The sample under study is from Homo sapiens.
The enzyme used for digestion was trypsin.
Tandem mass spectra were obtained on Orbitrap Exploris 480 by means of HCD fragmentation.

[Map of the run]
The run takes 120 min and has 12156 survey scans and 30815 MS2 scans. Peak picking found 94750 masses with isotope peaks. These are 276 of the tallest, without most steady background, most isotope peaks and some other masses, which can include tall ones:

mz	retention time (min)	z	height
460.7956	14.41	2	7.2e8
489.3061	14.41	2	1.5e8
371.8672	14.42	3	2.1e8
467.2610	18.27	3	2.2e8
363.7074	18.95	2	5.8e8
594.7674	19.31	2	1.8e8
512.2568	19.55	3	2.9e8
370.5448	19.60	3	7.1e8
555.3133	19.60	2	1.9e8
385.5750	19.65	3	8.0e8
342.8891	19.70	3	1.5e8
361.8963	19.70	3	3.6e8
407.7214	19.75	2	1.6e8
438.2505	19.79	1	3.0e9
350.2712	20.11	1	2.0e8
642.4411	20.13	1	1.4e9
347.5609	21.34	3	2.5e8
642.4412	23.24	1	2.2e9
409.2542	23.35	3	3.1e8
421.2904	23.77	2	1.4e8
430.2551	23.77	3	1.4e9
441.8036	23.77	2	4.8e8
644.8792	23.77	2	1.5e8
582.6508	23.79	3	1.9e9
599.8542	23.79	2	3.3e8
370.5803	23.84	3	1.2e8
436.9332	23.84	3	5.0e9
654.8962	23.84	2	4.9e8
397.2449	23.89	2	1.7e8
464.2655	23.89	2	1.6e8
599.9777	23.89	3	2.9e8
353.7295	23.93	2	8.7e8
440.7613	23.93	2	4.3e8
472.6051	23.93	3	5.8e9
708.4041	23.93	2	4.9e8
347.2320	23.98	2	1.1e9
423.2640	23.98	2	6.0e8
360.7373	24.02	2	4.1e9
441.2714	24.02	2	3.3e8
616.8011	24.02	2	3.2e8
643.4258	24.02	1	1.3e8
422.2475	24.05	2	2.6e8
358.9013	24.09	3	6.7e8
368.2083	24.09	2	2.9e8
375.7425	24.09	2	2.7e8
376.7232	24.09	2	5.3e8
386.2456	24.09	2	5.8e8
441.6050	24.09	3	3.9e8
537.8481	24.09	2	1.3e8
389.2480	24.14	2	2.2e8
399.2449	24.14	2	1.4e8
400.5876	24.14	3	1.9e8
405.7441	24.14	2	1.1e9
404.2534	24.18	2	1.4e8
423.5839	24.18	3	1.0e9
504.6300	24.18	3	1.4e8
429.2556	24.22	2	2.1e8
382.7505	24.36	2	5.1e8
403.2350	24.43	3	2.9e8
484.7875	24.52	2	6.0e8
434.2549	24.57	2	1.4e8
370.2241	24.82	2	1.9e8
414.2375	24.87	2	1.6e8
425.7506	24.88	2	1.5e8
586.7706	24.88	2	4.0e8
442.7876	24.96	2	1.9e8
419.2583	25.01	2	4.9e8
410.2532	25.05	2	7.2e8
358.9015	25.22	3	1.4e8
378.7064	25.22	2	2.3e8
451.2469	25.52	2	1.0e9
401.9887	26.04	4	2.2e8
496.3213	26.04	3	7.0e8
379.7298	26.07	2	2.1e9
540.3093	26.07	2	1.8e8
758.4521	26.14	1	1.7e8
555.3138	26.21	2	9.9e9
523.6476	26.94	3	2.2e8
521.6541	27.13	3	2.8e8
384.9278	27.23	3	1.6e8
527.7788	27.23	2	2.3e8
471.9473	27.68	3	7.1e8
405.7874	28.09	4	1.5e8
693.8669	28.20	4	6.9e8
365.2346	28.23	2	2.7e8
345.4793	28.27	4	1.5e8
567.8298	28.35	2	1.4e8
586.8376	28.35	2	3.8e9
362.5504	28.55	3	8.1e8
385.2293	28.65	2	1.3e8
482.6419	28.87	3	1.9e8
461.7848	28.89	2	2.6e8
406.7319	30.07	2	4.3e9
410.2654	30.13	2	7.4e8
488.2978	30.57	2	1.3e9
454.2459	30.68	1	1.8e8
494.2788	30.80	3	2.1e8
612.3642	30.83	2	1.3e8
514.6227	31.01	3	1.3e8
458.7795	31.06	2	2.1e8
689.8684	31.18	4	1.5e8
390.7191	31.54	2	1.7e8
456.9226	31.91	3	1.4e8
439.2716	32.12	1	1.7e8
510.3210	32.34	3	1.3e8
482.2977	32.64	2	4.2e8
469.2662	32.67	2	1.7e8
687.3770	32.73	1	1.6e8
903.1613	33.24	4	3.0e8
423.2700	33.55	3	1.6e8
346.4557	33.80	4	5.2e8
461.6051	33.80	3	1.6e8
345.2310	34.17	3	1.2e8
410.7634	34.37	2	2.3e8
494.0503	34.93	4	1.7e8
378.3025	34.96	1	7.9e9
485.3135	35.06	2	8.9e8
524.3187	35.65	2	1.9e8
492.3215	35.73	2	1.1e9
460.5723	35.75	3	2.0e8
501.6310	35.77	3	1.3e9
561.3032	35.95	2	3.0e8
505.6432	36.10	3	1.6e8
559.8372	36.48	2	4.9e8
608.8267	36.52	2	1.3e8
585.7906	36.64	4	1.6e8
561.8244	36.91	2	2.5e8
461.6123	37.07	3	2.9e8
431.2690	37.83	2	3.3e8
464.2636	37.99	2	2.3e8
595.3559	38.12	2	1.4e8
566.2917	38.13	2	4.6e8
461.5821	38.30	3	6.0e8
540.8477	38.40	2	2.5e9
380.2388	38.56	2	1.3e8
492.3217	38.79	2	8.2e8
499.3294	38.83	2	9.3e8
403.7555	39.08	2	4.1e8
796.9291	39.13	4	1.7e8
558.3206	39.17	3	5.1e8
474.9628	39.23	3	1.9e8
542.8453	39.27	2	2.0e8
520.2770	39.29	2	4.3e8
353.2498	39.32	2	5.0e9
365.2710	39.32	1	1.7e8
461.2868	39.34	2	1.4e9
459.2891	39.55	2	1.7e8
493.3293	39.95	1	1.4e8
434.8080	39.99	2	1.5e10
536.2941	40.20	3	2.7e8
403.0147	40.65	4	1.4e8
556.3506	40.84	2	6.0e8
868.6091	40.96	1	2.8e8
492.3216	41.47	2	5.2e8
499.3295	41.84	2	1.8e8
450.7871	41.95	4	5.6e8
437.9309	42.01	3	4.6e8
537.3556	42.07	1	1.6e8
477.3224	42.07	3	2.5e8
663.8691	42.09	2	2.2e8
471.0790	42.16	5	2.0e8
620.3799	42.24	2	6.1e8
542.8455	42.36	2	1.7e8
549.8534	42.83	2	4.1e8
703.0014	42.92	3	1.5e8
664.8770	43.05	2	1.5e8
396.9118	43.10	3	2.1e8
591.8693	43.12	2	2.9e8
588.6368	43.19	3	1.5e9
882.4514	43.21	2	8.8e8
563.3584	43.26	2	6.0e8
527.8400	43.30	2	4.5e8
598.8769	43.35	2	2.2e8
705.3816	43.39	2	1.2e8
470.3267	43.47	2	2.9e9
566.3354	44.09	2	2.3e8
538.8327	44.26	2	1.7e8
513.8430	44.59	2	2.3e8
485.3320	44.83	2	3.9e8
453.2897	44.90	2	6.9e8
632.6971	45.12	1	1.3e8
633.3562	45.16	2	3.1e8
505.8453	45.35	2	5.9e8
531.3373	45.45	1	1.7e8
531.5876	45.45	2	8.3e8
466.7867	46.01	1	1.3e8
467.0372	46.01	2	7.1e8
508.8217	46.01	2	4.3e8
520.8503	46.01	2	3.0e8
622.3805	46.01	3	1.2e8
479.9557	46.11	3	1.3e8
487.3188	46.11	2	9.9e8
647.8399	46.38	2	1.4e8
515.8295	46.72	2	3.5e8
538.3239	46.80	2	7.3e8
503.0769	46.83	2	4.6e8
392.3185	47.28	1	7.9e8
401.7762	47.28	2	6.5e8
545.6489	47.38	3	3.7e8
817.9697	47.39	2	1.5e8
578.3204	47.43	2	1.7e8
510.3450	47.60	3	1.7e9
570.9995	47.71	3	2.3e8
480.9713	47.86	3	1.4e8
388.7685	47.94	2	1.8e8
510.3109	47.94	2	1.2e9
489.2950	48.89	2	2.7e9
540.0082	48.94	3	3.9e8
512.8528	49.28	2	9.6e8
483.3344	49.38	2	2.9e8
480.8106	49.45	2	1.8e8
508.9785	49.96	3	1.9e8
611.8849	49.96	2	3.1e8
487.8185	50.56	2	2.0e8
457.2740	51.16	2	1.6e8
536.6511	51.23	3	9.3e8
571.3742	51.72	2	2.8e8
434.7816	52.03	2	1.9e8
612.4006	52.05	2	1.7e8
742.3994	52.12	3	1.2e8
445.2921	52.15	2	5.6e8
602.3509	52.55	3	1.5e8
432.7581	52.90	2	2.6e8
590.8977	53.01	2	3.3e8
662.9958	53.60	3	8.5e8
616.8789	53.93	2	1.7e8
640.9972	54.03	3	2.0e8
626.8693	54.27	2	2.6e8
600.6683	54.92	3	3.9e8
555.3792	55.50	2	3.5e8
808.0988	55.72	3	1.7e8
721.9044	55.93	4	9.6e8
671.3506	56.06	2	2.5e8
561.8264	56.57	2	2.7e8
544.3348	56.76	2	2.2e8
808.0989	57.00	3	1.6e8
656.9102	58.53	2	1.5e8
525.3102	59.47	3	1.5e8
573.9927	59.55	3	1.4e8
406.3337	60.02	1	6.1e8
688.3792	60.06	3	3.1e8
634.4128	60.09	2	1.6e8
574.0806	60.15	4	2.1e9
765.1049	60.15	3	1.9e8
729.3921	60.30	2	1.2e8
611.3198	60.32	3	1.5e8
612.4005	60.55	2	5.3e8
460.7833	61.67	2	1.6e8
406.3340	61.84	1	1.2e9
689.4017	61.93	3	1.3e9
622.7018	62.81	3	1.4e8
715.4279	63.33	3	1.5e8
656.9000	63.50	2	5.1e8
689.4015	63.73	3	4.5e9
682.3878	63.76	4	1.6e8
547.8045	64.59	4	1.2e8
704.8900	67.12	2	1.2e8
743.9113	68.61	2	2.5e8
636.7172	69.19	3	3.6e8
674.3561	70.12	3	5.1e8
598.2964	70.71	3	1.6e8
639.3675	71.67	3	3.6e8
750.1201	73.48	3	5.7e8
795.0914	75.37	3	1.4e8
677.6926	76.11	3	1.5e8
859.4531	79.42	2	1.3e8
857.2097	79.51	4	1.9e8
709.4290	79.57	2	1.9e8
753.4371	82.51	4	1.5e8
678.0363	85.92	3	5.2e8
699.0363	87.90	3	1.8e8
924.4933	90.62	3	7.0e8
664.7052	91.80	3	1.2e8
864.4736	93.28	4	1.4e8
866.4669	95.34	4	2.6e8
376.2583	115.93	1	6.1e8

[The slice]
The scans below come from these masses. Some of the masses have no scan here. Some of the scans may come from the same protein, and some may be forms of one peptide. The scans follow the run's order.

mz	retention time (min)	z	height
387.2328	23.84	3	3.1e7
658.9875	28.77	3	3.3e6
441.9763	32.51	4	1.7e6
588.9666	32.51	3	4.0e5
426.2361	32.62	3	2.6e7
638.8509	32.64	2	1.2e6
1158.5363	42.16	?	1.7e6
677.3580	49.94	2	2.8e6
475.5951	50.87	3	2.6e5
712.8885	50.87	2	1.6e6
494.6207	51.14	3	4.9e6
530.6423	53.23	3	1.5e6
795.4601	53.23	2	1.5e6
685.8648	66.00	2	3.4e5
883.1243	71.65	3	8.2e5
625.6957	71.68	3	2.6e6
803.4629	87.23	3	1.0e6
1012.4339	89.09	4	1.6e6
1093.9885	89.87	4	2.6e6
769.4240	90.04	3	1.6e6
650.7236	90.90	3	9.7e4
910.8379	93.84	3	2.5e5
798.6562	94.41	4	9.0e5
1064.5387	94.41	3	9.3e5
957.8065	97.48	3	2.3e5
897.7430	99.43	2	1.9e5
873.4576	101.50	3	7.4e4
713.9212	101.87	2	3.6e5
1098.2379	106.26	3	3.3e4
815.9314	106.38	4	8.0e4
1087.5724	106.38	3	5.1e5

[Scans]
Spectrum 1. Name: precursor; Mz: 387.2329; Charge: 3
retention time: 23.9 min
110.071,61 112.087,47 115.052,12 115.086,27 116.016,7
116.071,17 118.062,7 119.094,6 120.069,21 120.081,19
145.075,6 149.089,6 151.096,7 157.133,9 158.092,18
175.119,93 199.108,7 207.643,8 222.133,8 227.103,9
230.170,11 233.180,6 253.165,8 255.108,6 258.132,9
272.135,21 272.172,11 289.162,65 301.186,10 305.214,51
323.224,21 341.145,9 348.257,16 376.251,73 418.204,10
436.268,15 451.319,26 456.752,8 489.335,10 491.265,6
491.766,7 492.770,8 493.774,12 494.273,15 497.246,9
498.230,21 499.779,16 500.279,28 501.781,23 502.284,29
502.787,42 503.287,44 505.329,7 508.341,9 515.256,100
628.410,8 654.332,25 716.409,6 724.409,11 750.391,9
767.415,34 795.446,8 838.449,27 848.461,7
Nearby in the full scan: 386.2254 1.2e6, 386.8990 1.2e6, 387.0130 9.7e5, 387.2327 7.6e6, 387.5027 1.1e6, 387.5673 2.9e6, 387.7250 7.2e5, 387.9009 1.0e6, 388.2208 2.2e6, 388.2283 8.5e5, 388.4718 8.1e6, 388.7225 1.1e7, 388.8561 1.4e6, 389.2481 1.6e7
Assigned peaks:
175.119: y1
289.162: y2
418.204: y3
515.256: y4
258.132: y4++
376.251: b1
489.335: b2
323.224: b3++
436.268: b5++
158.092: y1-NH3
272.135: y2-NH3
497.246: y4-H2O
498.230: y4-NH3
654.332: y5-NH3
767.415: y6-NH3
628.410: b3-NH3
348.257: a1
199.108: internal-PE-CO
227.103: internal-PE
341.145: internal-PEN
112.087: imm. R-NH3
305.214: tag ion
Peptide candidates:
  [TMTpro]-AIRPENR - 99%
Source protein: Emerin (EMD, P50402)

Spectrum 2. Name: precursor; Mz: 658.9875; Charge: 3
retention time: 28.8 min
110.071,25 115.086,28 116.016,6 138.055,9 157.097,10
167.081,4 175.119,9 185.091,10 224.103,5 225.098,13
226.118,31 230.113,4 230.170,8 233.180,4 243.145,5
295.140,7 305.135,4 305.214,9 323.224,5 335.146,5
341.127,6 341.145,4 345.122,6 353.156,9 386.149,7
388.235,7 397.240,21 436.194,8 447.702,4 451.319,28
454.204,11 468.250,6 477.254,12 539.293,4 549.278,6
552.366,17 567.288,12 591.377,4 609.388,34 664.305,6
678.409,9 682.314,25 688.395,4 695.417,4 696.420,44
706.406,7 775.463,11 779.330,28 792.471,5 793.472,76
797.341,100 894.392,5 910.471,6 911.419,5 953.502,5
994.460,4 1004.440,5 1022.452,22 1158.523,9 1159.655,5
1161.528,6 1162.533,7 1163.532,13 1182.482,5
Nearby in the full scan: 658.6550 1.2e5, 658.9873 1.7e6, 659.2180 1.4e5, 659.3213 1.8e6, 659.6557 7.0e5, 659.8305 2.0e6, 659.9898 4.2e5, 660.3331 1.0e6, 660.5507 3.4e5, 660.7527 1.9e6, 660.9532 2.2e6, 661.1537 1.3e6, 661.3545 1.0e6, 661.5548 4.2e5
Assigned peaks:
451.319: y1
552.366: y2
609.388: y3
696.420: y4
793.472: y5
397.240: y5++
953.502: y6
477.254: y6++
225.098: b2
353.156: b3
454.204: b4
567.288: b5
682.314: b6
797.341: b7
894.392: b8
447.702: b8++
1022.452: b9
1182.482: b10
591.377: y3-H2O
678.409: y4-H2O
775.463: y5-H2O
388.235: y5-H2O++
468.250: y6-H2O++
335.146: b3-H2O
436.194: b4-H2O
549.278: b5-H2O
664.305: b6-H2O
779.330: b7-H2O
1004.440: b9-H2O
539.293: a5
994.460: a9
157.097: internal-PS-CO
167.081: internal-PS-H2O
185.091: internal-PS
226.118: internal-PQ
230.113: internal-QT
341.145: internal-DPQ
345.122: internal-C[Carbamidomethyl]PS
386.149: internal-PQC[Carbamidomethyl]
110.071: imm. H
305.214: tag ion
Peptide candidates:
  HSQTIDDPQC[Carbamidomethyl]PSGTK[TMTpro] - 99%
Source protein: Collagen alpha-1(IV) chain (COL4A1, P02462)

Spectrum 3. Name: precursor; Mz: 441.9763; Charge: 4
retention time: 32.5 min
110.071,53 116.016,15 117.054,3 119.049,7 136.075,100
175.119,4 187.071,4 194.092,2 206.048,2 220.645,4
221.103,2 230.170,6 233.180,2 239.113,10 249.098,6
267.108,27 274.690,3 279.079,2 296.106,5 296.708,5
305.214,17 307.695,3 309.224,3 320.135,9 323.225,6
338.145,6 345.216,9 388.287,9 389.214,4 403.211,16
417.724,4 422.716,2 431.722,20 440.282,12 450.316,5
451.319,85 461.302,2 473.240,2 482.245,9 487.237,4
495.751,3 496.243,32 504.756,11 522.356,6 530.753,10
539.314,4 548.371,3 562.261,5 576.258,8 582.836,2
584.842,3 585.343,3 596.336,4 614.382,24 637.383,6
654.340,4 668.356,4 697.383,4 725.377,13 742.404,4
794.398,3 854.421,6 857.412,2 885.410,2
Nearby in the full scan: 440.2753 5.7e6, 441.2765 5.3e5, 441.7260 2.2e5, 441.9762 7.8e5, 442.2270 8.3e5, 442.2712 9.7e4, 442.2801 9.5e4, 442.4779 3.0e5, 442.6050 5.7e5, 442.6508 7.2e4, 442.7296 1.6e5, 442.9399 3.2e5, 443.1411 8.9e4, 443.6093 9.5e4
Assigned peaks:
451.319: y1
614.382: y2
307.695: y2++
403.211: b4++
431.722: b5++
496.243: b6++
576.258: b7++
422.716: b5-H2O++
487.237: b6-H2O++
187.071: internal-GE
110.071: imm. H
136.075: imm. Y
305.214: tag ion
Peptide candidates:
  [TMTpro]-HEAYGEC[Carbamidomethyl]YK[TMTpro] - 95%
Source protein: Collagen alpha-2(VI) chain (COL6A2, P12110)

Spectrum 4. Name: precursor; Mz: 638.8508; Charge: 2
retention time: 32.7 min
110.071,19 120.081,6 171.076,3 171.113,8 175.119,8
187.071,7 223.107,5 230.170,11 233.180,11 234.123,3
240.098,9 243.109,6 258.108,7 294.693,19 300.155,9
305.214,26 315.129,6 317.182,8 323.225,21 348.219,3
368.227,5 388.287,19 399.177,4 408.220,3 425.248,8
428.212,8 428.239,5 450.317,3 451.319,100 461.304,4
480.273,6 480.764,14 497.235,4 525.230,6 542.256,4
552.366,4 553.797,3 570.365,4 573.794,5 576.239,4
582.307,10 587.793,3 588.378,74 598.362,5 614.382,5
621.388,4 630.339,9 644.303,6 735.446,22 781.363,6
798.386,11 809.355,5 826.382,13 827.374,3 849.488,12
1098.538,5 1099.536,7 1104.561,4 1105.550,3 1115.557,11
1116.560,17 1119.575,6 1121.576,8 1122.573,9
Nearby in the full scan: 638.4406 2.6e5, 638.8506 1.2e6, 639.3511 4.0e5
Assigned peaks:
451.319: y1
588.378: y2
735.446: y3
849.488: y4
425.248: y4++
553.797: y6++
582.307: y7++
171.113: b2
300.155: b3
428.212: b4
542.256: b5
826.382: b7
570.365: y2-H2O
480.764: y5-NH3++
573.794: y7-NH3++
525.230: b5-NH3
809.355: b7-NH3
798.386: a7
630.339: p-NH3++
187.071: internal-GE
240.098: internal-EQ-H2O
243.109: internal-QN
258.108: internal-EQ
315.129: internal-GEQ
399.177: internal-NFH
110.071: imm. H
120.081: imm. F
305.214: tag ion
Peptide candidates:
  LGEQNFHK[TMTpro] - 99%
Source protein: Collagen alpha-2(VI) chain (COL6A2, P12110)

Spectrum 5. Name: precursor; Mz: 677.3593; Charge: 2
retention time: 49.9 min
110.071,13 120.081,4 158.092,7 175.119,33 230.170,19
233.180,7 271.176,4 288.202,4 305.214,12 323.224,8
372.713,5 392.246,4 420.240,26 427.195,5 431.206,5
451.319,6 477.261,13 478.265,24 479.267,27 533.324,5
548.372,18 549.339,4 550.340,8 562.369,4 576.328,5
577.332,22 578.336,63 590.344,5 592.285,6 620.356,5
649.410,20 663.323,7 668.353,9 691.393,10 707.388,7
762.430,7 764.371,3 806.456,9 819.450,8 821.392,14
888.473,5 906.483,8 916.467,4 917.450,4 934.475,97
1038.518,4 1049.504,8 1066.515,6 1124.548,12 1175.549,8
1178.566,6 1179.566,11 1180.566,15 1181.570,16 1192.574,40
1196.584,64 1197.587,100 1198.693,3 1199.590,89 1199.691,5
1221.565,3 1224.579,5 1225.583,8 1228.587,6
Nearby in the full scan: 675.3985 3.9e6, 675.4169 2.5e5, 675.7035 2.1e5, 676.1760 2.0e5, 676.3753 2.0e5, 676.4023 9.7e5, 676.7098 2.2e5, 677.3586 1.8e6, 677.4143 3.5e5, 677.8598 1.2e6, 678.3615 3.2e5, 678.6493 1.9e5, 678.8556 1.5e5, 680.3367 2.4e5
Assigned peaks:
175.119: y1
288.202: y2
592.285: y5
663.323: y6
764.371: y7
821.392: y8
934.475: y9
420.240: b1
533.324: b2
590.344: b3
691.393: b4
762.430: b5
819.450: b6
906.483: b7
1066.515: b8
158.092: y1-NH3
271.176: y2-NH3
431.206: y3-NH3
916.467: y9-H2O
917.450: y9-NH3
888.473: b7-H2O
392.246: a1
1038.518: a8
668.353: p-H2O++
305.214: tag ion
Peptide candidates:
  [TMTpro]-DLGTAGSC[Carbamidomethyl]LR - 99%
Source protein: Collagen alpha-1(IV) chain (COL4A1, P02462) (or a close relative)

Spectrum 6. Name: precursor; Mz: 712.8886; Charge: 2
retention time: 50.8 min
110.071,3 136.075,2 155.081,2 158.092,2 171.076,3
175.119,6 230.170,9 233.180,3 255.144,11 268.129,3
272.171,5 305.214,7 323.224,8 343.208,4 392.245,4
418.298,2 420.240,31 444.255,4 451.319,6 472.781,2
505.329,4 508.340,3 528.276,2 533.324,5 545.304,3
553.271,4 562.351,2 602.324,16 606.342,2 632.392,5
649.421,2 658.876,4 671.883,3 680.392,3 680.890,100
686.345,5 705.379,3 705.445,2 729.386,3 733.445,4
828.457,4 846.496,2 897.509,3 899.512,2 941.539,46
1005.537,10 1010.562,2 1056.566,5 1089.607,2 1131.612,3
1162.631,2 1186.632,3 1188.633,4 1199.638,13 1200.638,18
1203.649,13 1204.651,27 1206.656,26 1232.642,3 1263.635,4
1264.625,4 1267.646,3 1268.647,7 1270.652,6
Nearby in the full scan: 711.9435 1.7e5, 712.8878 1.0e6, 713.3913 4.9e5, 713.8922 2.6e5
Assigned peaks:
175.119: y1
272.171: y2
343.208: y3
444.255: y4
545.304: y5
1005.537: y9
420.240: b1
533.324: b2
632.392: b3
733.445: b4
158.092: y1-NH3
255.144: y2-NH3
528.276: y5-NH3
729.386: y7-CH4SO
828.457: y8-CH4SO
941.539: y9-CH4SO
1089.607: b8-CH4SO
1232.642: b9-H2O
392.245: a1
505.329: a2
705.445: a4
680.890: p-CH4SO++
305.214: tag ion
Peptide candidates:
  [TMTpro]-N[Deamidated]LVTM[Oxidation]TTAPR - 99%
Source protein: Amine oxidase [copper-containing] 3 (AOC3, Q16853)

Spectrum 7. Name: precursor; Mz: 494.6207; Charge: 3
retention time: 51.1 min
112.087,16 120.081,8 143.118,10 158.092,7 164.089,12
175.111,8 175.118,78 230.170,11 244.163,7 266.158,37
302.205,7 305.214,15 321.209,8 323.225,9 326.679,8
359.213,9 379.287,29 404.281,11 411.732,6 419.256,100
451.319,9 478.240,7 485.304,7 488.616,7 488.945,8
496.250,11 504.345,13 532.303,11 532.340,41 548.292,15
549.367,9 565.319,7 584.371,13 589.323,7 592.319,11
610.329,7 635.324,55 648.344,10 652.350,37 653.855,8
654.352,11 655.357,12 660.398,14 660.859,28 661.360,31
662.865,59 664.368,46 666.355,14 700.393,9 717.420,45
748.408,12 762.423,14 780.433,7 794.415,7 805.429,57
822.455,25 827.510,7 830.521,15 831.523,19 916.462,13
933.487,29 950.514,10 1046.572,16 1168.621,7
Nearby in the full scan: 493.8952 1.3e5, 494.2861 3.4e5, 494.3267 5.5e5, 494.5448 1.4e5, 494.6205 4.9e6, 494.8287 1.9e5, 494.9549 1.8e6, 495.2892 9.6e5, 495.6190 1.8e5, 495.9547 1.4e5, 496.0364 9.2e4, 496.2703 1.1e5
Assigned peaks:
175.118: y1
565.319: y4
652.350: y5
326.679: y5++
822.455: y7
411.732: y7++
950.514: y8
532.303: y9++
419.256: b1
532.340: b2
660.398: b3
717.420: b4
158.092: y1-NH3
548.292: y4-NH3
635.324: y5-NH3
748.408: y6-NH3
805.429: y7-NH3
933.487: y8-NH3
1046.572: y9-NH3
700.393: b4-NH3
504.345: a2
488.616: p-H2O+++
488.945: p-NH3+++
478.240: internal-SSFR
112.087: imm. R-NH3
120.081: imm. F
305.214: tag ion
Peptide candidates:
  [TMTpro]-NLQGISSFRR - 99%
Source protein: Collagen alpha-2(VI) chain (COL6A2, P12110)

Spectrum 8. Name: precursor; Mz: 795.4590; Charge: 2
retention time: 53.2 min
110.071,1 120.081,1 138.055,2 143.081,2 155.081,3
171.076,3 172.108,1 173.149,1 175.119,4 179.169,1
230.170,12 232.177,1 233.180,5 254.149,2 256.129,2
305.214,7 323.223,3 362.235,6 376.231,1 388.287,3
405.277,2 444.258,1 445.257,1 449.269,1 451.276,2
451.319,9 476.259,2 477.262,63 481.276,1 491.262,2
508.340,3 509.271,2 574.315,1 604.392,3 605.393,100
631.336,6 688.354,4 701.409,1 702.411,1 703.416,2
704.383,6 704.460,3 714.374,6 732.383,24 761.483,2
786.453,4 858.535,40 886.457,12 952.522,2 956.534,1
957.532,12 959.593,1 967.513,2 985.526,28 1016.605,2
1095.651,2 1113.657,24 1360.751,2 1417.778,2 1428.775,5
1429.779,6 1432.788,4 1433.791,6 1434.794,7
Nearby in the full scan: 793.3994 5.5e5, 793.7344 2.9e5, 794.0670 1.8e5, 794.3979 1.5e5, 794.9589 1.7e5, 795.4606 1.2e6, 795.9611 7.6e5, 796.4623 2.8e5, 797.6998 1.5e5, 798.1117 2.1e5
Assigned peaks:
451.319: y1
508.340: y2
605.393: y3
704.460: y4
761.483: y5
858.535: y6
1016.605: y8
1113.657: y9
362.235: b1
477.262: b2
574.315: b3
631.336: b4
732.383: b5
886.457: b7
985.526: b8
1095.651: y9-H2O
714.374: b5-H2O
967.513: b8-H2O
449.269: a2
704.383: a5
957.532: a8
786.453: p-H2O++
155.081: internal-PG
254.149: internal-PGV
256.129: internal-PGT
509.271: internal-PGTPGV
305.214: tag ion
Peptide candidates:
  [TMTpro]-GDPGTPGVPGK[TMTpro] - 99%
Source protein: Collagen alpha-1(IV) chain (COL4A1, P02462)

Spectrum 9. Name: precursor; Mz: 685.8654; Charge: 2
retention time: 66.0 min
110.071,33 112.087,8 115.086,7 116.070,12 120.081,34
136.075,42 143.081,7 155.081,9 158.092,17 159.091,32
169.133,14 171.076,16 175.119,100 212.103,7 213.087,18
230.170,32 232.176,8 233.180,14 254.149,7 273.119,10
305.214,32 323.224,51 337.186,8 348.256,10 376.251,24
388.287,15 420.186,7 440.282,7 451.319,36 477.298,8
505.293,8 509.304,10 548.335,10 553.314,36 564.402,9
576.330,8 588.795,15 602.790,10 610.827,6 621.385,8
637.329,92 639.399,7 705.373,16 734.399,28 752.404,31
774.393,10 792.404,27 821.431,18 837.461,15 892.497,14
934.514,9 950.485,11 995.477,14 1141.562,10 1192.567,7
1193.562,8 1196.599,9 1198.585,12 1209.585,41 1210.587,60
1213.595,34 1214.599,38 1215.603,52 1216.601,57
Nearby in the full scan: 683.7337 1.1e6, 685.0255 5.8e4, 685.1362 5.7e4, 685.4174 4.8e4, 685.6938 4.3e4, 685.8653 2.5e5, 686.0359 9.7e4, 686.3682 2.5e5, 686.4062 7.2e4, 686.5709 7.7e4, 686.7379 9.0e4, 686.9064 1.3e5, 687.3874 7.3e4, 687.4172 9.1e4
Assigned peaks:
175.119: y1
637.329: y5
995.477: y9
376.251: b1
477.298: b2
548.335: b3
734.399: b5
821.431: b6
934.514: b7
1196.599: b9
158.092: y1-NH3
273.119: y2-NH3
420.186: y3-NH3
348.256: a1
112.087: imm. R-NH3
120.081: imm. F
305.214: tag ion
Peptide candidates:
  [TMTpro]-ATAADSLFDR - 99%
Source protein: DENN domain-containing protein 4C (DENND4C, Q5VZ89)

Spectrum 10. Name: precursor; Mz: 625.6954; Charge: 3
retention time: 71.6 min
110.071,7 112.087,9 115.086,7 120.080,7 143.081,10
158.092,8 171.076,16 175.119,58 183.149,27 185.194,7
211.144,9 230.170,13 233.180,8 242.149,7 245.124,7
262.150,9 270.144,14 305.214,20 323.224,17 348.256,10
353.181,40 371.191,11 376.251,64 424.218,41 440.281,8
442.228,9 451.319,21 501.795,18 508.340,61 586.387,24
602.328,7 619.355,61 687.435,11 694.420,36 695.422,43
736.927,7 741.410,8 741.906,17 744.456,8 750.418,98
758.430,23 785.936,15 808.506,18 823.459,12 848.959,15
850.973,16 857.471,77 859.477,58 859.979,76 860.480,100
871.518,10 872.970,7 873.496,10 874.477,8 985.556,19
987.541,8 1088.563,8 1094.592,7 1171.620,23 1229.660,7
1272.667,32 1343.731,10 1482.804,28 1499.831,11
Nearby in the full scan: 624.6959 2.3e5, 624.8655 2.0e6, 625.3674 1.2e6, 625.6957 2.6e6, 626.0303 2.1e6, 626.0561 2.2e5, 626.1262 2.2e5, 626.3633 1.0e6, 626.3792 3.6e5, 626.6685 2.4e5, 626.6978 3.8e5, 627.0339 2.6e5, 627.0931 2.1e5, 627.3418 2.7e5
Assigned peaks:
175.119: y1
262.150: y2
619.355: y5
501.795: y8++
1499.831: y13
750.418: y13++
376.251: b1
586.387: b3
687.435: b4
744.456: b5
873.496: b6
987.541: b7
158.092: y1-NH3
245.124: y2-NH3
602.328: y5-NH3
758.430: y6-NH3
871.518: y7-NH3
985.556: y8-NH3
1171.620: y10-NH3
1272.667: y11-NH3
1482.804: y13-NH3
741.410: y13-H2O++
741.906: y13-NH3++
348.256: a1
183.149: internal-PI-CO
211.144: internal-PI
112.087: imm. R-NH3
120.080: imm. F
305.214: tag ion
Peptide candidates:
  [TMTpro]-APITGENIRPFISR - 99%
Source protein: Collagen alpha-1(IV) chain (COL4A1, P02462)

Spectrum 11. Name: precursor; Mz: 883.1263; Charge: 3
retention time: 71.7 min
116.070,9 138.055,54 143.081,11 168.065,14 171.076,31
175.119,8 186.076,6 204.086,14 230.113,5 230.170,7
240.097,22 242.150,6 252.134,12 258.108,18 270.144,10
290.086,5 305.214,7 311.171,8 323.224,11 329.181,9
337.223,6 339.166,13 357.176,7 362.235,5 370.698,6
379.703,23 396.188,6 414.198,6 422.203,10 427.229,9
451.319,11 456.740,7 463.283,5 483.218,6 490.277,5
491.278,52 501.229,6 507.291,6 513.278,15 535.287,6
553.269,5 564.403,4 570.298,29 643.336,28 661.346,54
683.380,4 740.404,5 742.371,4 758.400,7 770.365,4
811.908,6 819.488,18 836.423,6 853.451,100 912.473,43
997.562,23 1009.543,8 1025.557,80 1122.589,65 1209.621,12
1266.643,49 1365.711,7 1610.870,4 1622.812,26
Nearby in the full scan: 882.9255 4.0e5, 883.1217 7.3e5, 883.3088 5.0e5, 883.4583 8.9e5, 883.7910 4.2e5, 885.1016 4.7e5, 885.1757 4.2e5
Assigned peaks:
175.119: y1
513.278: y5
570.298: y6
683.380: y7
740.404: y8
853.451: y9
427.229: y9++
1009.543: y11
1122.589: y12
1209.621: y13
1266.643: y14
1365.711: y15
1622.812: y18
811.908: y18++
362.235: b1
491.278: b2
661.346: b4
758.400: b5
912.473: b7
1025.557: b8
553.269: y6-NH3
836.423: y9-NH3
643.336: b4-H2O
463.283: a2
997.562: a8
143.081: internal-P[Oxidation]G-CO
171.076: internal-P[Oxidation]G
240.097: internal-P[Oxidation]GS-H2O
252.134: internal-GPP
258.108: internal-P[Oxidation]GS
270.144: internal-P[Oxidation]GV
339.166: internal-PP[Oxidation]GA
357.176: internal-P[Oxidation]GSV
414.198: internal-P[Oxidation]GSVG
422.203: internal-P[Oxidation]GPPG
501.229: internal-P[Oxidation]GSVGS
535.287: internal-P[Oxidation]GPPGL
305.214: tag ion
Peptide candidates:
  [TMTpro]-GEP[Oxidation]GPPGLP[Oxidation]GSVGSP[Oxidation]GVP[Oxidation]GIGPP[Oxidation]GAR - 70%
Source protein: Collagen alpha-1(IV) chain (COL4A1, P02462), if the peptide is right

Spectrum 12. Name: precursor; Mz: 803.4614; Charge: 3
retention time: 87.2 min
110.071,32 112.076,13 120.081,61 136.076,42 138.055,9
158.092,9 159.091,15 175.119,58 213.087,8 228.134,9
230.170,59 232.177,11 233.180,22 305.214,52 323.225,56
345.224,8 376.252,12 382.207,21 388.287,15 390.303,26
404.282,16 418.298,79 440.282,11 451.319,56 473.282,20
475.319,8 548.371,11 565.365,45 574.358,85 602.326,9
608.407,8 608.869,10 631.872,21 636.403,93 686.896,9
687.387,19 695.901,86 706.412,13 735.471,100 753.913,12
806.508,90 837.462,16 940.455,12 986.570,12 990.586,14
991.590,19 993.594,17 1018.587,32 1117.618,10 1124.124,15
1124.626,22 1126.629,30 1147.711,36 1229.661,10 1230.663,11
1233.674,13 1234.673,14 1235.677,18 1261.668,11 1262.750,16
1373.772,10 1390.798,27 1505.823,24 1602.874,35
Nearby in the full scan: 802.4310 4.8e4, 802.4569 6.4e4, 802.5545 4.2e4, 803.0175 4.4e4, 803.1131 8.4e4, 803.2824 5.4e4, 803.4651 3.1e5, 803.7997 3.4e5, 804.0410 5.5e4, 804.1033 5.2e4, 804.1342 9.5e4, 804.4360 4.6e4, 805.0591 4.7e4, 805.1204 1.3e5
Assigned peaks:
175.119: y1
345.224: y3
473.282: y4
602.326: y5
1147.711: y7
574.358: y7++
631.872: y8++
1390.798: y9
695.901: y9++
1505.823: y10
1602.874: y11
837.462: y12++
418.298: b1
565.365: b2
636.403: b3
735.471: b4
806.508: b5
1018.587: b7
1261.668: b9
158.092: y1-NH3
1373.772: y9-NH3
686.896: y9-H2O++
687.387: y9-NH3++
390.303: a1
608.407: a3
990.586: a7
1233.674: a9
213.087: internal-PN[Deamidated]
120.081: imm. F
305.214: tag ion
1234.673: a9 13C
1235.677: a9 13C2
Peptide candidates:
  [TMTpro]-LFAVAPN[Deamidated]QN[Deamidated]LK[TMTpro]EQGLR - 99%
Source protein: Collagen alpha-2(VI) chain (COL6A2, P12110)

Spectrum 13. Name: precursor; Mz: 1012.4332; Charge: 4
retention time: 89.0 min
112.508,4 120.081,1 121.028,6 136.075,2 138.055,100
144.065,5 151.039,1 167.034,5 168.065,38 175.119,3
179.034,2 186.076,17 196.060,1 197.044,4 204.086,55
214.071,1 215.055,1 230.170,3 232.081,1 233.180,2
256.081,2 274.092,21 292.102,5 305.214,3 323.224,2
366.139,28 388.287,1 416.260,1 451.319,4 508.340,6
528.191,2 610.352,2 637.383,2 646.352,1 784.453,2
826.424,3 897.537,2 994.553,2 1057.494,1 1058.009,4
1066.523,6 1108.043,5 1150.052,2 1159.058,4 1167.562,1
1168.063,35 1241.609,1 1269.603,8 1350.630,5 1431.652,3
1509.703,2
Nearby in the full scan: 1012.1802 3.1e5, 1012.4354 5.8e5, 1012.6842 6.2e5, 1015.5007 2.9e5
Assigned peaks:
175.119: y1
416.260: y3
646.352: y5
610.352: b3
826.424: b5
1057.494: b7
1241.609: b9
138.055: HexNAc fragment
144.065: HexNAc fragment
168.065: HexNAc-2H2O
186.076: HexNAc-H2O
204.086: HexNAc
274.092: NeuAc-H2O
292.102: NeuAc
366.139: HexHexNAc
528.191: Hex2HexNAc
1066.523: Y0++
1168.063: Y1++
1269.603: Y2++
1350.630: Y3++
1431.652: Y4++
120.081: imm. F
305.214: tag ion
Peptide candidates:
  [TMTpro]-GTFTDC[Carbamidomethyl]ALAN[Glycan:HexNAc4Hex5NeuAc1]MTEQIR selected as M+1 - 90%
Source protein: Collagen alpha-2(VI) chain (COL6A2, P12110)

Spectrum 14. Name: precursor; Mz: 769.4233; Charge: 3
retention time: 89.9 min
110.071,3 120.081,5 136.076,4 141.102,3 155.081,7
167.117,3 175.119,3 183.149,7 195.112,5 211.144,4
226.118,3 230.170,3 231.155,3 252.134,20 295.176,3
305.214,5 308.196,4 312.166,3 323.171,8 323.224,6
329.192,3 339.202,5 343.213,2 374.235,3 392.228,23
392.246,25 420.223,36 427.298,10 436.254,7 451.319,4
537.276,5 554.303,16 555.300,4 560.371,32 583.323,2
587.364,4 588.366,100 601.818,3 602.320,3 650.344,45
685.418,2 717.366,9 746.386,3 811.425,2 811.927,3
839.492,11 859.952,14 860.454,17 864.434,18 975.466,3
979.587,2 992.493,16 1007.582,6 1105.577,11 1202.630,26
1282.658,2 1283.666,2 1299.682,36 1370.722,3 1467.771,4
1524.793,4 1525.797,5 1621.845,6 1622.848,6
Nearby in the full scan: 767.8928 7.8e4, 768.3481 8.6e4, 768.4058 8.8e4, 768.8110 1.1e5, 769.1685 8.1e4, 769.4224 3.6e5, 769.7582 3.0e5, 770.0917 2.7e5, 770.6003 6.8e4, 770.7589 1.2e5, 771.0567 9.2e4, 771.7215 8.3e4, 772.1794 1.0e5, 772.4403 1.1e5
Assigned peaks:
175.119: y1
329.192: y3
554.303: y5
717.366: y6
864.434: y7
992.493: y8
1105.577: y9
1202.630: y10
601.818: y10++
1299.682: y11
650.344: y11++
1370.722: y12
1467.771: y13
1524.793: y14
1621.845: y15
811.425: y15++
859.952: y16++
392.246: b1
588.366: b3
685.418: b4
839.492: b6
1007.582: b8
312.166: y3-NH3
537.276: y5-NH3
975.466: y8-NH3
1282.658: y11-NH3
560.371: a3
979.587: a8
155.081: internal-PG
167.117: internal-PP-CO
183.149: internal-PL-CO
195.112: internal-PP
211.144: internal-PL
226.118: internal-PQ
252.134: internal-PPG
308.196: internal-PPL
323.171: internal-PGPA
339.202: internal-PLQ
420.223: internal-PPGPA
436.254: internal-PPLQ
583.323: internal-PPLQF
746.386: internal-PPLQFY
120.081: imm. F
136.076: imm. Y
305.214: tag ion
602.320: y10++ 13C
811.927: y15++ 13C
860.454: y16++ 13C
1283.666: y11-NH3 13C
1525.797: y14 13C
1622.848: y15 13C
Peptide candidates:
  [TMTpro]-SPVPPGPAPPLQFYPQGPR - 99%
Source protein: Amine oxidase [copper-containing] 3 (AOC3, Q16853)

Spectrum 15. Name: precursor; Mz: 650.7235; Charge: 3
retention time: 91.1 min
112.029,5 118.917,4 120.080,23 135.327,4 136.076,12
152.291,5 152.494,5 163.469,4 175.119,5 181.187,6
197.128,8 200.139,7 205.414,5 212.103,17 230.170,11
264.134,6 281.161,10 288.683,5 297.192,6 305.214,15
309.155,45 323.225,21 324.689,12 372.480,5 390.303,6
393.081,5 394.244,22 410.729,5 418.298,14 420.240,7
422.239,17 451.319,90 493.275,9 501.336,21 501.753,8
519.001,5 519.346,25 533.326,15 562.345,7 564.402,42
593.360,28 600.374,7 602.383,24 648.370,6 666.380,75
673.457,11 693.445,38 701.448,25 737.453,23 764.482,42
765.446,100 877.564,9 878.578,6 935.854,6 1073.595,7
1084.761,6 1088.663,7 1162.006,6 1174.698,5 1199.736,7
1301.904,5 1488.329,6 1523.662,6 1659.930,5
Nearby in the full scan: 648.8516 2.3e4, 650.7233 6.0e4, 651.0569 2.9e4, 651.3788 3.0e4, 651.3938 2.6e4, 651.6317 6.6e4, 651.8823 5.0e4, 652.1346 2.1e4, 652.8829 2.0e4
Assigned peaks:
451.319: y1
564.402: y2
693.445: y3
764.482: y4
877.564: y5
1088.663: y7
593.360: y8++
418.298: b1
519.346: b2
666.380: b3
765.446: b4
1073.595: b7
501.336: b2-H2O
602.383: b3-CH4SO
648.370: b3-H2O
701.448: b4-CH4SO
390.303: a1
737.453: a4
197.128: internal-VP
212.103: internal-PN
309.155: internal-PPN
422.239: internal-PPNI
493.275: internal-PPNIA
305.214: tag ion
Peptide candidates:
  [TMTpro]-LTM[Oxidation]VPPNIAELK[TMTpro] - 99%
Source protein: Ras suppressor protein 1 (RSU1, Q15404)

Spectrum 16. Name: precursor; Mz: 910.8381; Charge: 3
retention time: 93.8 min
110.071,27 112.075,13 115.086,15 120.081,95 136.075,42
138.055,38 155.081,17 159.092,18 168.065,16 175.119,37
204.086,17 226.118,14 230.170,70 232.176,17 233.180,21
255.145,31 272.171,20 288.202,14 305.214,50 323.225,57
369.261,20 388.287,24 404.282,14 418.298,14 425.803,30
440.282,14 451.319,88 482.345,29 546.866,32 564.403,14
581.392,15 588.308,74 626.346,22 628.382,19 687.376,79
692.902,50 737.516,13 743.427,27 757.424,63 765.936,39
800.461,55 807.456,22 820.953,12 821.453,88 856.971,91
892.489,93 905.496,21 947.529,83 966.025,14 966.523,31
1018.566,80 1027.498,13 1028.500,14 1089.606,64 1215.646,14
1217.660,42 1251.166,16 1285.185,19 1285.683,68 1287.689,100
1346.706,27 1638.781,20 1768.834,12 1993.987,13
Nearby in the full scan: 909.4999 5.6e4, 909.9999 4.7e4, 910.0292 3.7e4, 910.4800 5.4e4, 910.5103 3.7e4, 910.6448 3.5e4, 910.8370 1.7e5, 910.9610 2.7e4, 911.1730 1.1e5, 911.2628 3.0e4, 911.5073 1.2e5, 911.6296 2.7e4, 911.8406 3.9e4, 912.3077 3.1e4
Assigned peaks:
175.119: y1
272.171: y2
588.308: y6
687.376: y7
800.461: y8
947.529: y9
1018.566: y10
1089.606: y11
1217.660: y12
1346.706: y13
1638.781: y15
1993.987: y18
737.516: b1
369.261: b1++
425.803: b2++
482.345: b3++
546.866: b4++
628.382: b5++
692.902: b6++
757.424: b7++
821.453: b8++
856.971: b9++
892.489: b10++
966.025: b11++
255.145: y2-NH3
120.081: imm. F
305.214: tag ion
966.523: b11++ 13C
Peptide candidates:
  [TMTpro]-K[TMTpro]LLEM[Dioxidation]EEQAAFLVGSATPR - 90%
Source protein: Amine oxidase [copper-containing] 3 (AOC3, Q16853)

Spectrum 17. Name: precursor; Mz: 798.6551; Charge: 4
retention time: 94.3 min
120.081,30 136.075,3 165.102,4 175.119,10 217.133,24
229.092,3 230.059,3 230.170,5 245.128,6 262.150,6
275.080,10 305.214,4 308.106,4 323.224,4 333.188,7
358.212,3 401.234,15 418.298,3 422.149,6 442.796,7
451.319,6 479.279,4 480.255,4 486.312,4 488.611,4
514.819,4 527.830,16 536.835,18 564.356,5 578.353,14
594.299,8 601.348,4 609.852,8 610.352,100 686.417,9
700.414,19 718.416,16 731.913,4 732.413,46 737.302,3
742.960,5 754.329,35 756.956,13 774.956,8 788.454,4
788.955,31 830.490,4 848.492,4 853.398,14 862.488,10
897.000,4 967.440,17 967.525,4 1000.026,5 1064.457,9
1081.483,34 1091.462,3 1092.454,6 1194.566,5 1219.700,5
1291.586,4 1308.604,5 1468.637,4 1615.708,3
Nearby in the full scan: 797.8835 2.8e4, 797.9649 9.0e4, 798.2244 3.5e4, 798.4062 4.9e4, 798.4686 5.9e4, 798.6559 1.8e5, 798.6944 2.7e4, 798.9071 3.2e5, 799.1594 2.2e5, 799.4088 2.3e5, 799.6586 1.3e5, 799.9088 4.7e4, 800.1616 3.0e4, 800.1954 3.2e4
Assigned peaks:
175.119: y1
262.150: y2
333.188: y3
480.255: y4
594.299: y5
754.329: y6
853.398: y7
967.440: y8
1081.483: y9
1194.566: y10
1308.604: y11
1468.637: y12
1615.708: y13
442.796: b2++
486.312: b3++
536.835: b4++
1219.700: b5
610.352: b5++
732.413: b7++
788.955: b8++
862.488: b9++
737.302: y6-NH3
1064.457: y9-NH3
1291.586: y11-NH3
527.830: b4-H2O++
601.348: b5-H2O++
217.133: internal-PF-CO
229.092: internal-NN
245.128: internal-PF
275.080: internal-C[Carbamidomethyl]N
308.106: internal-FC[Carbamidomethyl]
358.212: internal-PFL
422.149: internal-FC[Carbamidomethyl]N
120.081: imm. F
305.214: tag ion
Peptide candidates:
  [TMTpro]-K[TMTpro]FSTM[Oxidation]PFLFC[Carbamidomethyl]NINNVC[Carbamidomethyl]NFASR - 99%
Source protein: Collagen alpha-1(IV) chain (COL4A1, P02462)

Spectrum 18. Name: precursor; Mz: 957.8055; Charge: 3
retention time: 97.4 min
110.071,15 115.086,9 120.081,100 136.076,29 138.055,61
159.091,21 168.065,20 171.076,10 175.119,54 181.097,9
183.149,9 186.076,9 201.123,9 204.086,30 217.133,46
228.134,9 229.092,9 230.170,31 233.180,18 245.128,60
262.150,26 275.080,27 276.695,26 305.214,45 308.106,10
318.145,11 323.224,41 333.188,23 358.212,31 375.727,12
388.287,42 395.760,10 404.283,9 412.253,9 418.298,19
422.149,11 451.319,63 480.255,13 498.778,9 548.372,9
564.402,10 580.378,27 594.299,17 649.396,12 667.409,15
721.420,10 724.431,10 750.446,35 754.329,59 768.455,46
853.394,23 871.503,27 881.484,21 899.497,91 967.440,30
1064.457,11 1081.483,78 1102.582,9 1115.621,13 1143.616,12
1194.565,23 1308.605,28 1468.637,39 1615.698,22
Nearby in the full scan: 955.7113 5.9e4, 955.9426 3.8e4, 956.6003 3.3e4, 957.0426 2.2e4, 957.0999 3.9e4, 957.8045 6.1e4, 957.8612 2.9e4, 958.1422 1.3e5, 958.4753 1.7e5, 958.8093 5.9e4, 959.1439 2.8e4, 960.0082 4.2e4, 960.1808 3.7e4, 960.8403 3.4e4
Against scan 17, this peptide measures about 320.20 Da lighter. Recurring here: that scan's y6, y7, y8, y9, y10, y11, y12 and y13. Shifted by that mass: scan 17's b5 to 899.497.
Assigned peaks:
175.119: y1
262.150: y2
333.188: y3
480.255: y4
594.299: y5
754.329: y6
853.394: y7
967.440: y8
1081.483: y9
1194.565: y10
1308.605: y11
1468.637: y12
1615.698: y13
580.378: b2
667.409: b3
768.455: b4
899.497: b5
498.778: b6++
1143.616: b7
1064.457: y9-NH3
649.396: b3-H2O
750.446: b4-H2O
375.727: b4-H2O++
881.484: b5-H2O
871.503: a5
1115.621: a7
217.133: internal-PF-CO
228.134: internal-NI
229.092: internal-NN
245.128: internal-PF
275.080: internal-C[Carbamidomethyl]N
308.106: internal-FC[Carbamidomethyl]
358.212: internal-PFL
422.149: internal-FC[Carbamidomethyl]N
120.081: imm. F
305.214: tag ion
Peptide candidates:
  K[TMTpro]FSTMPFLFC[Carbamidomethyl]NINNVC[Carbamidomethyl]NFASR - 98%
Source protein: Collagen alpha-1(IV) chain (COL4A1, P02462)

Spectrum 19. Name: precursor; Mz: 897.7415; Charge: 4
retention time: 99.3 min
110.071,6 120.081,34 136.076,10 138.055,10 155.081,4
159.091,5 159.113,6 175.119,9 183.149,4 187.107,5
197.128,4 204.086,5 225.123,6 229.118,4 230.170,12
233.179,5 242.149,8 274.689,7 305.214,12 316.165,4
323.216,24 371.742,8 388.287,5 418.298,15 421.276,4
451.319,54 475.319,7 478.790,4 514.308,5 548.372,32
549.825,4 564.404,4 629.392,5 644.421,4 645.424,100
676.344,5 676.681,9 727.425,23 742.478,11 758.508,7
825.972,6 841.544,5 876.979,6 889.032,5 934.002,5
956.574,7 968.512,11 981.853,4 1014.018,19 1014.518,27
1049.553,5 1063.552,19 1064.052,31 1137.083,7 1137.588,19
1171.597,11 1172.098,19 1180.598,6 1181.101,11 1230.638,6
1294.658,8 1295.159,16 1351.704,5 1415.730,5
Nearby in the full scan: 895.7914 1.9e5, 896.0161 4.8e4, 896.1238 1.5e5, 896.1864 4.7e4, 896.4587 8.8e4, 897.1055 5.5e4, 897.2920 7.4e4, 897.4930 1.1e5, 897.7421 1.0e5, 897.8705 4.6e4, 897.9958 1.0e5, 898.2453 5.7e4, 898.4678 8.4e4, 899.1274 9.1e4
Assigned peaks:
451.319: y1
548.372: y2
274.689: y2++
645.424: y3
323.216: y3++
758.508: y4
418.298: b1
475.319: b2
629.392: b4
742.478: b5
841.544: b6
956.574: b7
727.425: b12++
876.979: b15++
934.002: b16++
1014.018: b17++
1063.552: b18++
1137.083: b19++
1180.598: b20++
1294.658: b22++
1171.597: b20-H2O++
1172.098: b20-NH3++
155.081: internal-GP
159.113: internal-SV-CO
187.107: internal-SV
229.118: internal-VE
242.149: internal-LQ
120.081: imm. F
305.214: tag ion
1014.518: b17++ 13C
1064.052: b18++ 13C
1137.588: b19++ 13C
1181.101: b20++ 13C
1295.159: b22++ 13C
Peptide candidates:
  [TMTpro]-LGPGLVDAAQARPSDNC[Carbamidomethyl]VFSVELQLPPK[TMTpro] selected as M+1 - 70%
  [TMTpro]-LGPGLVDAAQARPSDNC[Carbamidomethyl]VFSVELQ[Deamidated]LPPK[TMTpro] - 10%
Source protein: Amine oxidase [copper-containing] 3 (AOC3, Q16853)

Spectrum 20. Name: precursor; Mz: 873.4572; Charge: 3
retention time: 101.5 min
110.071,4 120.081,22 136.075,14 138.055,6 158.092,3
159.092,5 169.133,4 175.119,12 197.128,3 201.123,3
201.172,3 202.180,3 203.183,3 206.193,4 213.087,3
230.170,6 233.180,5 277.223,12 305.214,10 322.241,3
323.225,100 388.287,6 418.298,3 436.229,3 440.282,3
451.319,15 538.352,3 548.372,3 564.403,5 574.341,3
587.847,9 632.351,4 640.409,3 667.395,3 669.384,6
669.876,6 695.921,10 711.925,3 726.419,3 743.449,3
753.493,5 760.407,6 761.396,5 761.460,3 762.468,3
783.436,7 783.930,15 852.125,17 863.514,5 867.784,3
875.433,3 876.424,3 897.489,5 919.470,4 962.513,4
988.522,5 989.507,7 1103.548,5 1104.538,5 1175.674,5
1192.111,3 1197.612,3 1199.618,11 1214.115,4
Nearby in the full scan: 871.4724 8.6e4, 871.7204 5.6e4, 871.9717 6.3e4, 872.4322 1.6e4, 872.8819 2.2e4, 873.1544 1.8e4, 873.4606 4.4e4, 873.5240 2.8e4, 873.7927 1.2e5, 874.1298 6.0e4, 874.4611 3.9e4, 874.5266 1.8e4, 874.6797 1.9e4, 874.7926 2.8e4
Assigned peaks:
175.119: y1
436.229: y3
1175.674: b7
669.876: b8++
726.419: b9++
783.930: b10++
158.092: y1-NH3
632.351: y5-CH4SO
760.407: y6-CH4SO
875.433: y7-CH4SO
988.522: y8-CH4SO
1103.548: y9-CH4SO
640.409: b3-NH3
753.493: b4-NH3
1214.115: b17-NH3++
852.125: p-CH4SO+++
867.784: p-NH3+++
120.081: imm. F
136.075: imm. Y
305.214: tag ion
Peptide candidates:
  [TMTpro]-RPVLFQ[Deamidated]EYLDIDQM[Oxidation]IFNR - 30%
  [TMTpro]-RPVLFQEYLDIDQ[Deamidated]M[Oxidation]IFNR - 20%
  [TMTpro]-RPVLFQEYLDIDQM[Oxidation]IFN[Deamidated]R - 10%
Localization is not certain.
Source protein: Amine oxidase [copper-containing] 3 (AOC3, Q16853), if the peptide is right

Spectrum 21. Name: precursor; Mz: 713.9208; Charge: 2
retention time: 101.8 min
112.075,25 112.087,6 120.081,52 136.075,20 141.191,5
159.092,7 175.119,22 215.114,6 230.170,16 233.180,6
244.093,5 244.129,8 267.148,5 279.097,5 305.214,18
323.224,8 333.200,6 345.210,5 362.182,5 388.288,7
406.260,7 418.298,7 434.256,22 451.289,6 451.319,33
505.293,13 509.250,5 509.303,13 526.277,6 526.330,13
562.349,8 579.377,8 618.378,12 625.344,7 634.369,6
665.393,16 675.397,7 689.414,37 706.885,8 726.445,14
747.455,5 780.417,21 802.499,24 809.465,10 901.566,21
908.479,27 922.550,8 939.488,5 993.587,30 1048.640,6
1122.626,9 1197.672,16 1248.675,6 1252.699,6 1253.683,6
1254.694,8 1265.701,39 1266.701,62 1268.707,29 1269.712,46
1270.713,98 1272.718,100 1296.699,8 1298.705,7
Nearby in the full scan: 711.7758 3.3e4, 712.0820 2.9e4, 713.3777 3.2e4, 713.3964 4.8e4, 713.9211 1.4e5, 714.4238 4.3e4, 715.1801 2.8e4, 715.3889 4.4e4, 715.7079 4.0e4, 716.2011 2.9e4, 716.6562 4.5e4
Assigned peaks:
175.119: y1
526.277: y4
625.344: y5
809.465: y7
922.550: y8
993.587: y9
434.256: b1
505.293: b2
618.378: b3
689.414: b4
802.499: b5
901.566: b6
1048.640: b7
215.114: y2-NH3
362.182: y3-NH3
509.250: y4-NH3
406.260: a1
112.087: imm. R-NH3
120.081: imm. F
305.214: tag ion
Peptide candidates:
  [TMTpro]-EALAIVFFGR - 99%
Source protein: Amine oxidase [copper-containing] 3 (AOC3, Q16853)

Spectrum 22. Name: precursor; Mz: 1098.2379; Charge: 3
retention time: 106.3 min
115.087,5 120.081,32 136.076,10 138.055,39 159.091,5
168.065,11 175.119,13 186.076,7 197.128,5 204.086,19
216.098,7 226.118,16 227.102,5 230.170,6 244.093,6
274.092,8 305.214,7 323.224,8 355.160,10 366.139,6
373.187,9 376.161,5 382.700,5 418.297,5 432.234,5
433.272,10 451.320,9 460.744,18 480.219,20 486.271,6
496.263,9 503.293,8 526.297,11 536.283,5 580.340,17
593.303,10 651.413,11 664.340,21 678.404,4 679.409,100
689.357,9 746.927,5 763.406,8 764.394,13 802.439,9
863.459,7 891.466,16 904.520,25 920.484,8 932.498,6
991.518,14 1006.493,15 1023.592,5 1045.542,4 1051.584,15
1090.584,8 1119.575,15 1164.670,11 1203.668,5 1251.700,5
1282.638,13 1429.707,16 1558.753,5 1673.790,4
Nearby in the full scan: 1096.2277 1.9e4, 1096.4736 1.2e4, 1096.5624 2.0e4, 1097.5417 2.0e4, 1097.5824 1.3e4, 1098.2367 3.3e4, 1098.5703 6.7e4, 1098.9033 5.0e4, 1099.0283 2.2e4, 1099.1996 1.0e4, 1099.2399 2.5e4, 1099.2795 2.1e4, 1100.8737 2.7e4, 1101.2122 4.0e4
Assigned peaks:
175.119: y1
480.219: y3
593.303: y4
664.340: y5
763.406: y6
891.466: y7
1006.493: y8
1119.575: y9
1282.638: y10
1429.707: y11
1558.753: y12
433.272: b1
580.340: b2
679.409: b3
904.520: b5
1051.584: b6
1164.670: b7
1251.700: b8
376.161: y2-NH3
651.413: a3
1023.592: a6
197.128: internal-VP
216.098: internal-SQ
226.118: internal-PQ
244.093: internal-NE
373.187: internal-PQF
486.271: internal-PQFI
120.081: imm. F
136.076: imm. Y
159.091: imm. W
305.214: tag ion
Peptide candidates:
  [TMTpro]-QFVPQFISQLQNEFYLDQVALSW[Dioxidation]R - 90%
Source protein: Collagen alpha-2(VI) chain (COL6A2, P12110)

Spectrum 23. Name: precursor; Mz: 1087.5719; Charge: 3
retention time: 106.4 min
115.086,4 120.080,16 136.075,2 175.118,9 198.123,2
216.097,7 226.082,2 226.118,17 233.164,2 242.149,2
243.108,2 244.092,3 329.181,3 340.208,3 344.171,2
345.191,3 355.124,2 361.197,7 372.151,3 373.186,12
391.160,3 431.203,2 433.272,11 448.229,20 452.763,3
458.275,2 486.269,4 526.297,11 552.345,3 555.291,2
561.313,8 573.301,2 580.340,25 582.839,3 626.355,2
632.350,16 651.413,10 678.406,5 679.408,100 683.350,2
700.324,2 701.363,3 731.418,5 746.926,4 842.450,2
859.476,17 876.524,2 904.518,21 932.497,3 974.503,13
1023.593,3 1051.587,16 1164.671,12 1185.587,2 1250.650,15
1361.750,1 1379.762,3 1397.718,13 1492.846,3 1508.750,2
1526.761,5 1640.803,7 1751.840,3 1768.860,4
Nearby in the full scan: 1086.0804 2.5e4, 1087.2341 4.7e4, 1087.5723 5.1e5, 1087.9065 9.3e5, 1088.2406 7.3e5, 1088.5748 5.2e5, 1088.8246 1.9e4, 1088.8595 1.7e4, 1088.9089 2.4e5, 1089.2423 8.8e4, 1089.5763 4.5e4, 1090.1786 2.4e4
Compared with scan 22, this peptide measures about 32.00 Da lighter. The peaks in common include scan 22's b1, b2, b3, b5, b6, b7 and y1. Shifted by that mass: that scan's y3 to 448.229, y4 to 561.313, y5 to 632.350, y6 to 731.418, y7 to 859.476.
Assigned peaks:
175.118: y1
361.197: y2
448.229: y3
561.313: y4
632.350: y5
731.418: y6
859.476: y7
974.503: y8
1250.650: y10
1397.718: y11
1526.761: y12
1640.803: y13
1768.860: y14
433.272: b1
580.340: b2
679.408: b3
904.518: b5
1051.587: b6
1164.671: b7
1379.762: b9
1492.846: b10
344.171: y2-NH3
431.203: y3-NH3
842.450: y7-NH3
1508.750: y12-H2O
1751.840: y14-NH3
1361.750: b9-H2O
552.345: a2
651.413: a3
876.524: a5
1023.593: a6
198.123: internal-PQ-CO
216.097: internal-SQ
226.082: internal-NE-H2O
226.118: internal-PQ
242.149: internal-QL
243.108: internal-QN
244.092: internal-NE
329.181: internal-ISQ
372.151: internal-QNE
373.186: internal-PQF
391.160: internal-NEF
486.269: internal-PQFI
573.301: internal-PQFIS
701.363: internal-PQFISQ
120.080: imm. F
136.075: imm. Y
Peptide candidates:
  [TMTpro]-QFVPQFISQLQNEFYLDQVALSWR - 99%
Source protein: Collagen alpha-2(VI) chain (COL6A2, P12110)

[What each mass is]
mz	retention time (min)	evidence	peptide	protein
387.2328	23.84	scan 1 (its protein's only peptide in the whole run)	[TMTpro]-AIRPENR	EMD (rests on one peptide)
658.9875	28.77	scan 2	HSQTIDDPQC[Carbamidomethyl]PSGTK[TMTpro]	COL4A1
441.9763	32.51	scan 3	[TMTpro]-HEAYGEC[Carbamidomethyl]YK[TMTpro]	COL6A2
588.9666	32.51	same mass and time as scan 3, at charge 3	[TMTpro]-HEAYGEC[Carbamidomethyl]YK[TMTpro]	COL6A2
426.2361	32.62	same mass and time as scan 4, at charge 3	LGEQNFHK[TMTpro]	COL6A2
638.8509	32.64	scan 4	LGEQNFHK[TMTpro]	COL6A2
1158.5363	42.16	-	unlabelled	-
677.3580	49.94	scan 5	[TMTpro]-DLGTAGSC[Carbamidomethyl]LR	COL4A1 (or a close relative)
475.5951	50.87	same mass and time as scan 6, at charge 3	[TMTpro]-N[Deamidated]LVTM[Oxidation]TTAPR	AOC3
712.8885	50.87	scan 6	[TMTpro]-N[Deamidated]LVTM[Oxidation]TTAPR	AOC3
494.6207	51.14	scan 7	[TMTpro]-NLQGISSFRR	COL6A2
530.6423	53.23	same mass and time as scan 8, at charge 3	[TMTpro]-GDPGTPGVPGK[TMTpro]	COL4A1
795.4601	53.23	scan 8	[TMTpro]-GDPGTPGVPGK[TMTpro]	COL4A1
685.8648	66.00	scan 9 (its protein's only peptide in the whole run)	[TMTpro]-ATAADSLFDR	DENND4C (rests on one peptide)
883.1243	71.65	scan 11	[TMTpro]-GEP[Oxidation]GPPGLP[Oxidation]GSVGSP[Oxidation]GVP[Oxidation]GIGPP[Oxidation]GAR (uncertain)	COL4A1, if the peptide is right
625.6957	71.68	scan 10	[TMTpro]-APITGENIRPFISR	COL4A1
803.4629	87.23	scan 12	[TMTpro]-LFAVAPN[Deamidated]QN[Deamidated]LK[TMTpro]EQGLR	COL6A2
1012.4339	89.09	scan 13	[TMTpro]-GTFTDC[Carbamidomethyl]ALAN[Glycan:HexNAc4Hex5NeuAc1]MTEQIR selected as M+1	COL6A2
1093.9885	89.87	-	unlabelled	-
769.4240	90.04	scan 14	[TMTpro]-SPVPPGPAPPLQFYPQGPR	AOC3
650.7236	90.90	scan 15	[TMTpro]-LTM[Oxidation]VPPNIAELK[TMTpro]	RSU1
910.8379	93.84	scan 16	[TMTpro]-K[TMTpro]LLEM[Dioxidation]EEQAAFLVGSATPR	AOC3
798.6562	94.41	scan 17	[TMTpro]-K[TMTpro]FSTM[Oxidation]PFLFC[Carbamidomethyl]NINNVC[Carbamidomethyl]NFASR	COL4A1
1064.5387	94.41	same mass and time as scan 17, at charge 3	[TMTpro]-K[TMTpro]FSTM[Oxidation]PFLFC[Carbamidomethyl]NINNVC[Carbamidomethyl]NFASR	COL4A1
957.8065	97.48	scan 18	K[TMTpro]FSTMPFLFC[Carbamidomethyl]NINNVC[Carbamidomethyl]NFASR	COL4A1
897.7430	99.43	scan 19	[TMTpro]-LGPGLVDAAQARPSDNC[Carbamidomethyl]VFSVELQLPPK[TMTpro] selected as M+1 (modification uncertain)	AOC3
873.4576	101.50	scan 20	[TMTpro]-RPVLFQ[Deamidated]EYLDIDQM[Oxidation]IFNR (only a guess)	AOC3, if the peptide is right
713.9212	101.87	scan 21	[TMTpro]-EALAIVFFGR	AOC3
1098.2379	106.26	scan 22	[TMTpro]-QFVPQFISQLQNEFYLDQVALSW[Dioxidation]R	COL6A2
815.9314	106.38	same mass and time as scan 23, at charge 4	[TMTpro]-QFVPQFISQLQNEFYLDQVALSWR	COL6A2
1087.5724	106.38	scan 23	[TMTpro]-QFVPQFISQLQNEFYLDQVALSWR	COL6A2

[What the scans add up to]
- Scans 2, 5, 8, 10, 17 and 18: 5 peptides of Collagen alpha-1(IV) chain (COL4A1, P02462). These scans cover residues 969-979, 1451-1465, 1486-1516 and 1534-1547 of its 1669 residues. 1 of the peptides could also come from a close relative. Scan 11 may belong here too.
- Scans 3, 4, 7, 12, 13, 22 and 23: 6 peptides of Collagen alpha-2(VI) chain (COL6A2, P12110). These scans cover residues 72-95, 121-146, 187-202, 240-248 and 844-851 of its 1019 residues.
- Scans 6, 14, 16, 19 and 21: 5 peptides of Amine oxidase [copper-containing] 3 (AOC3, Q16853). These scans cover residues 79-106, 123-132, 207-216, 304-322 and 567-585 of its 763 residues. Scan 20 may belong here too.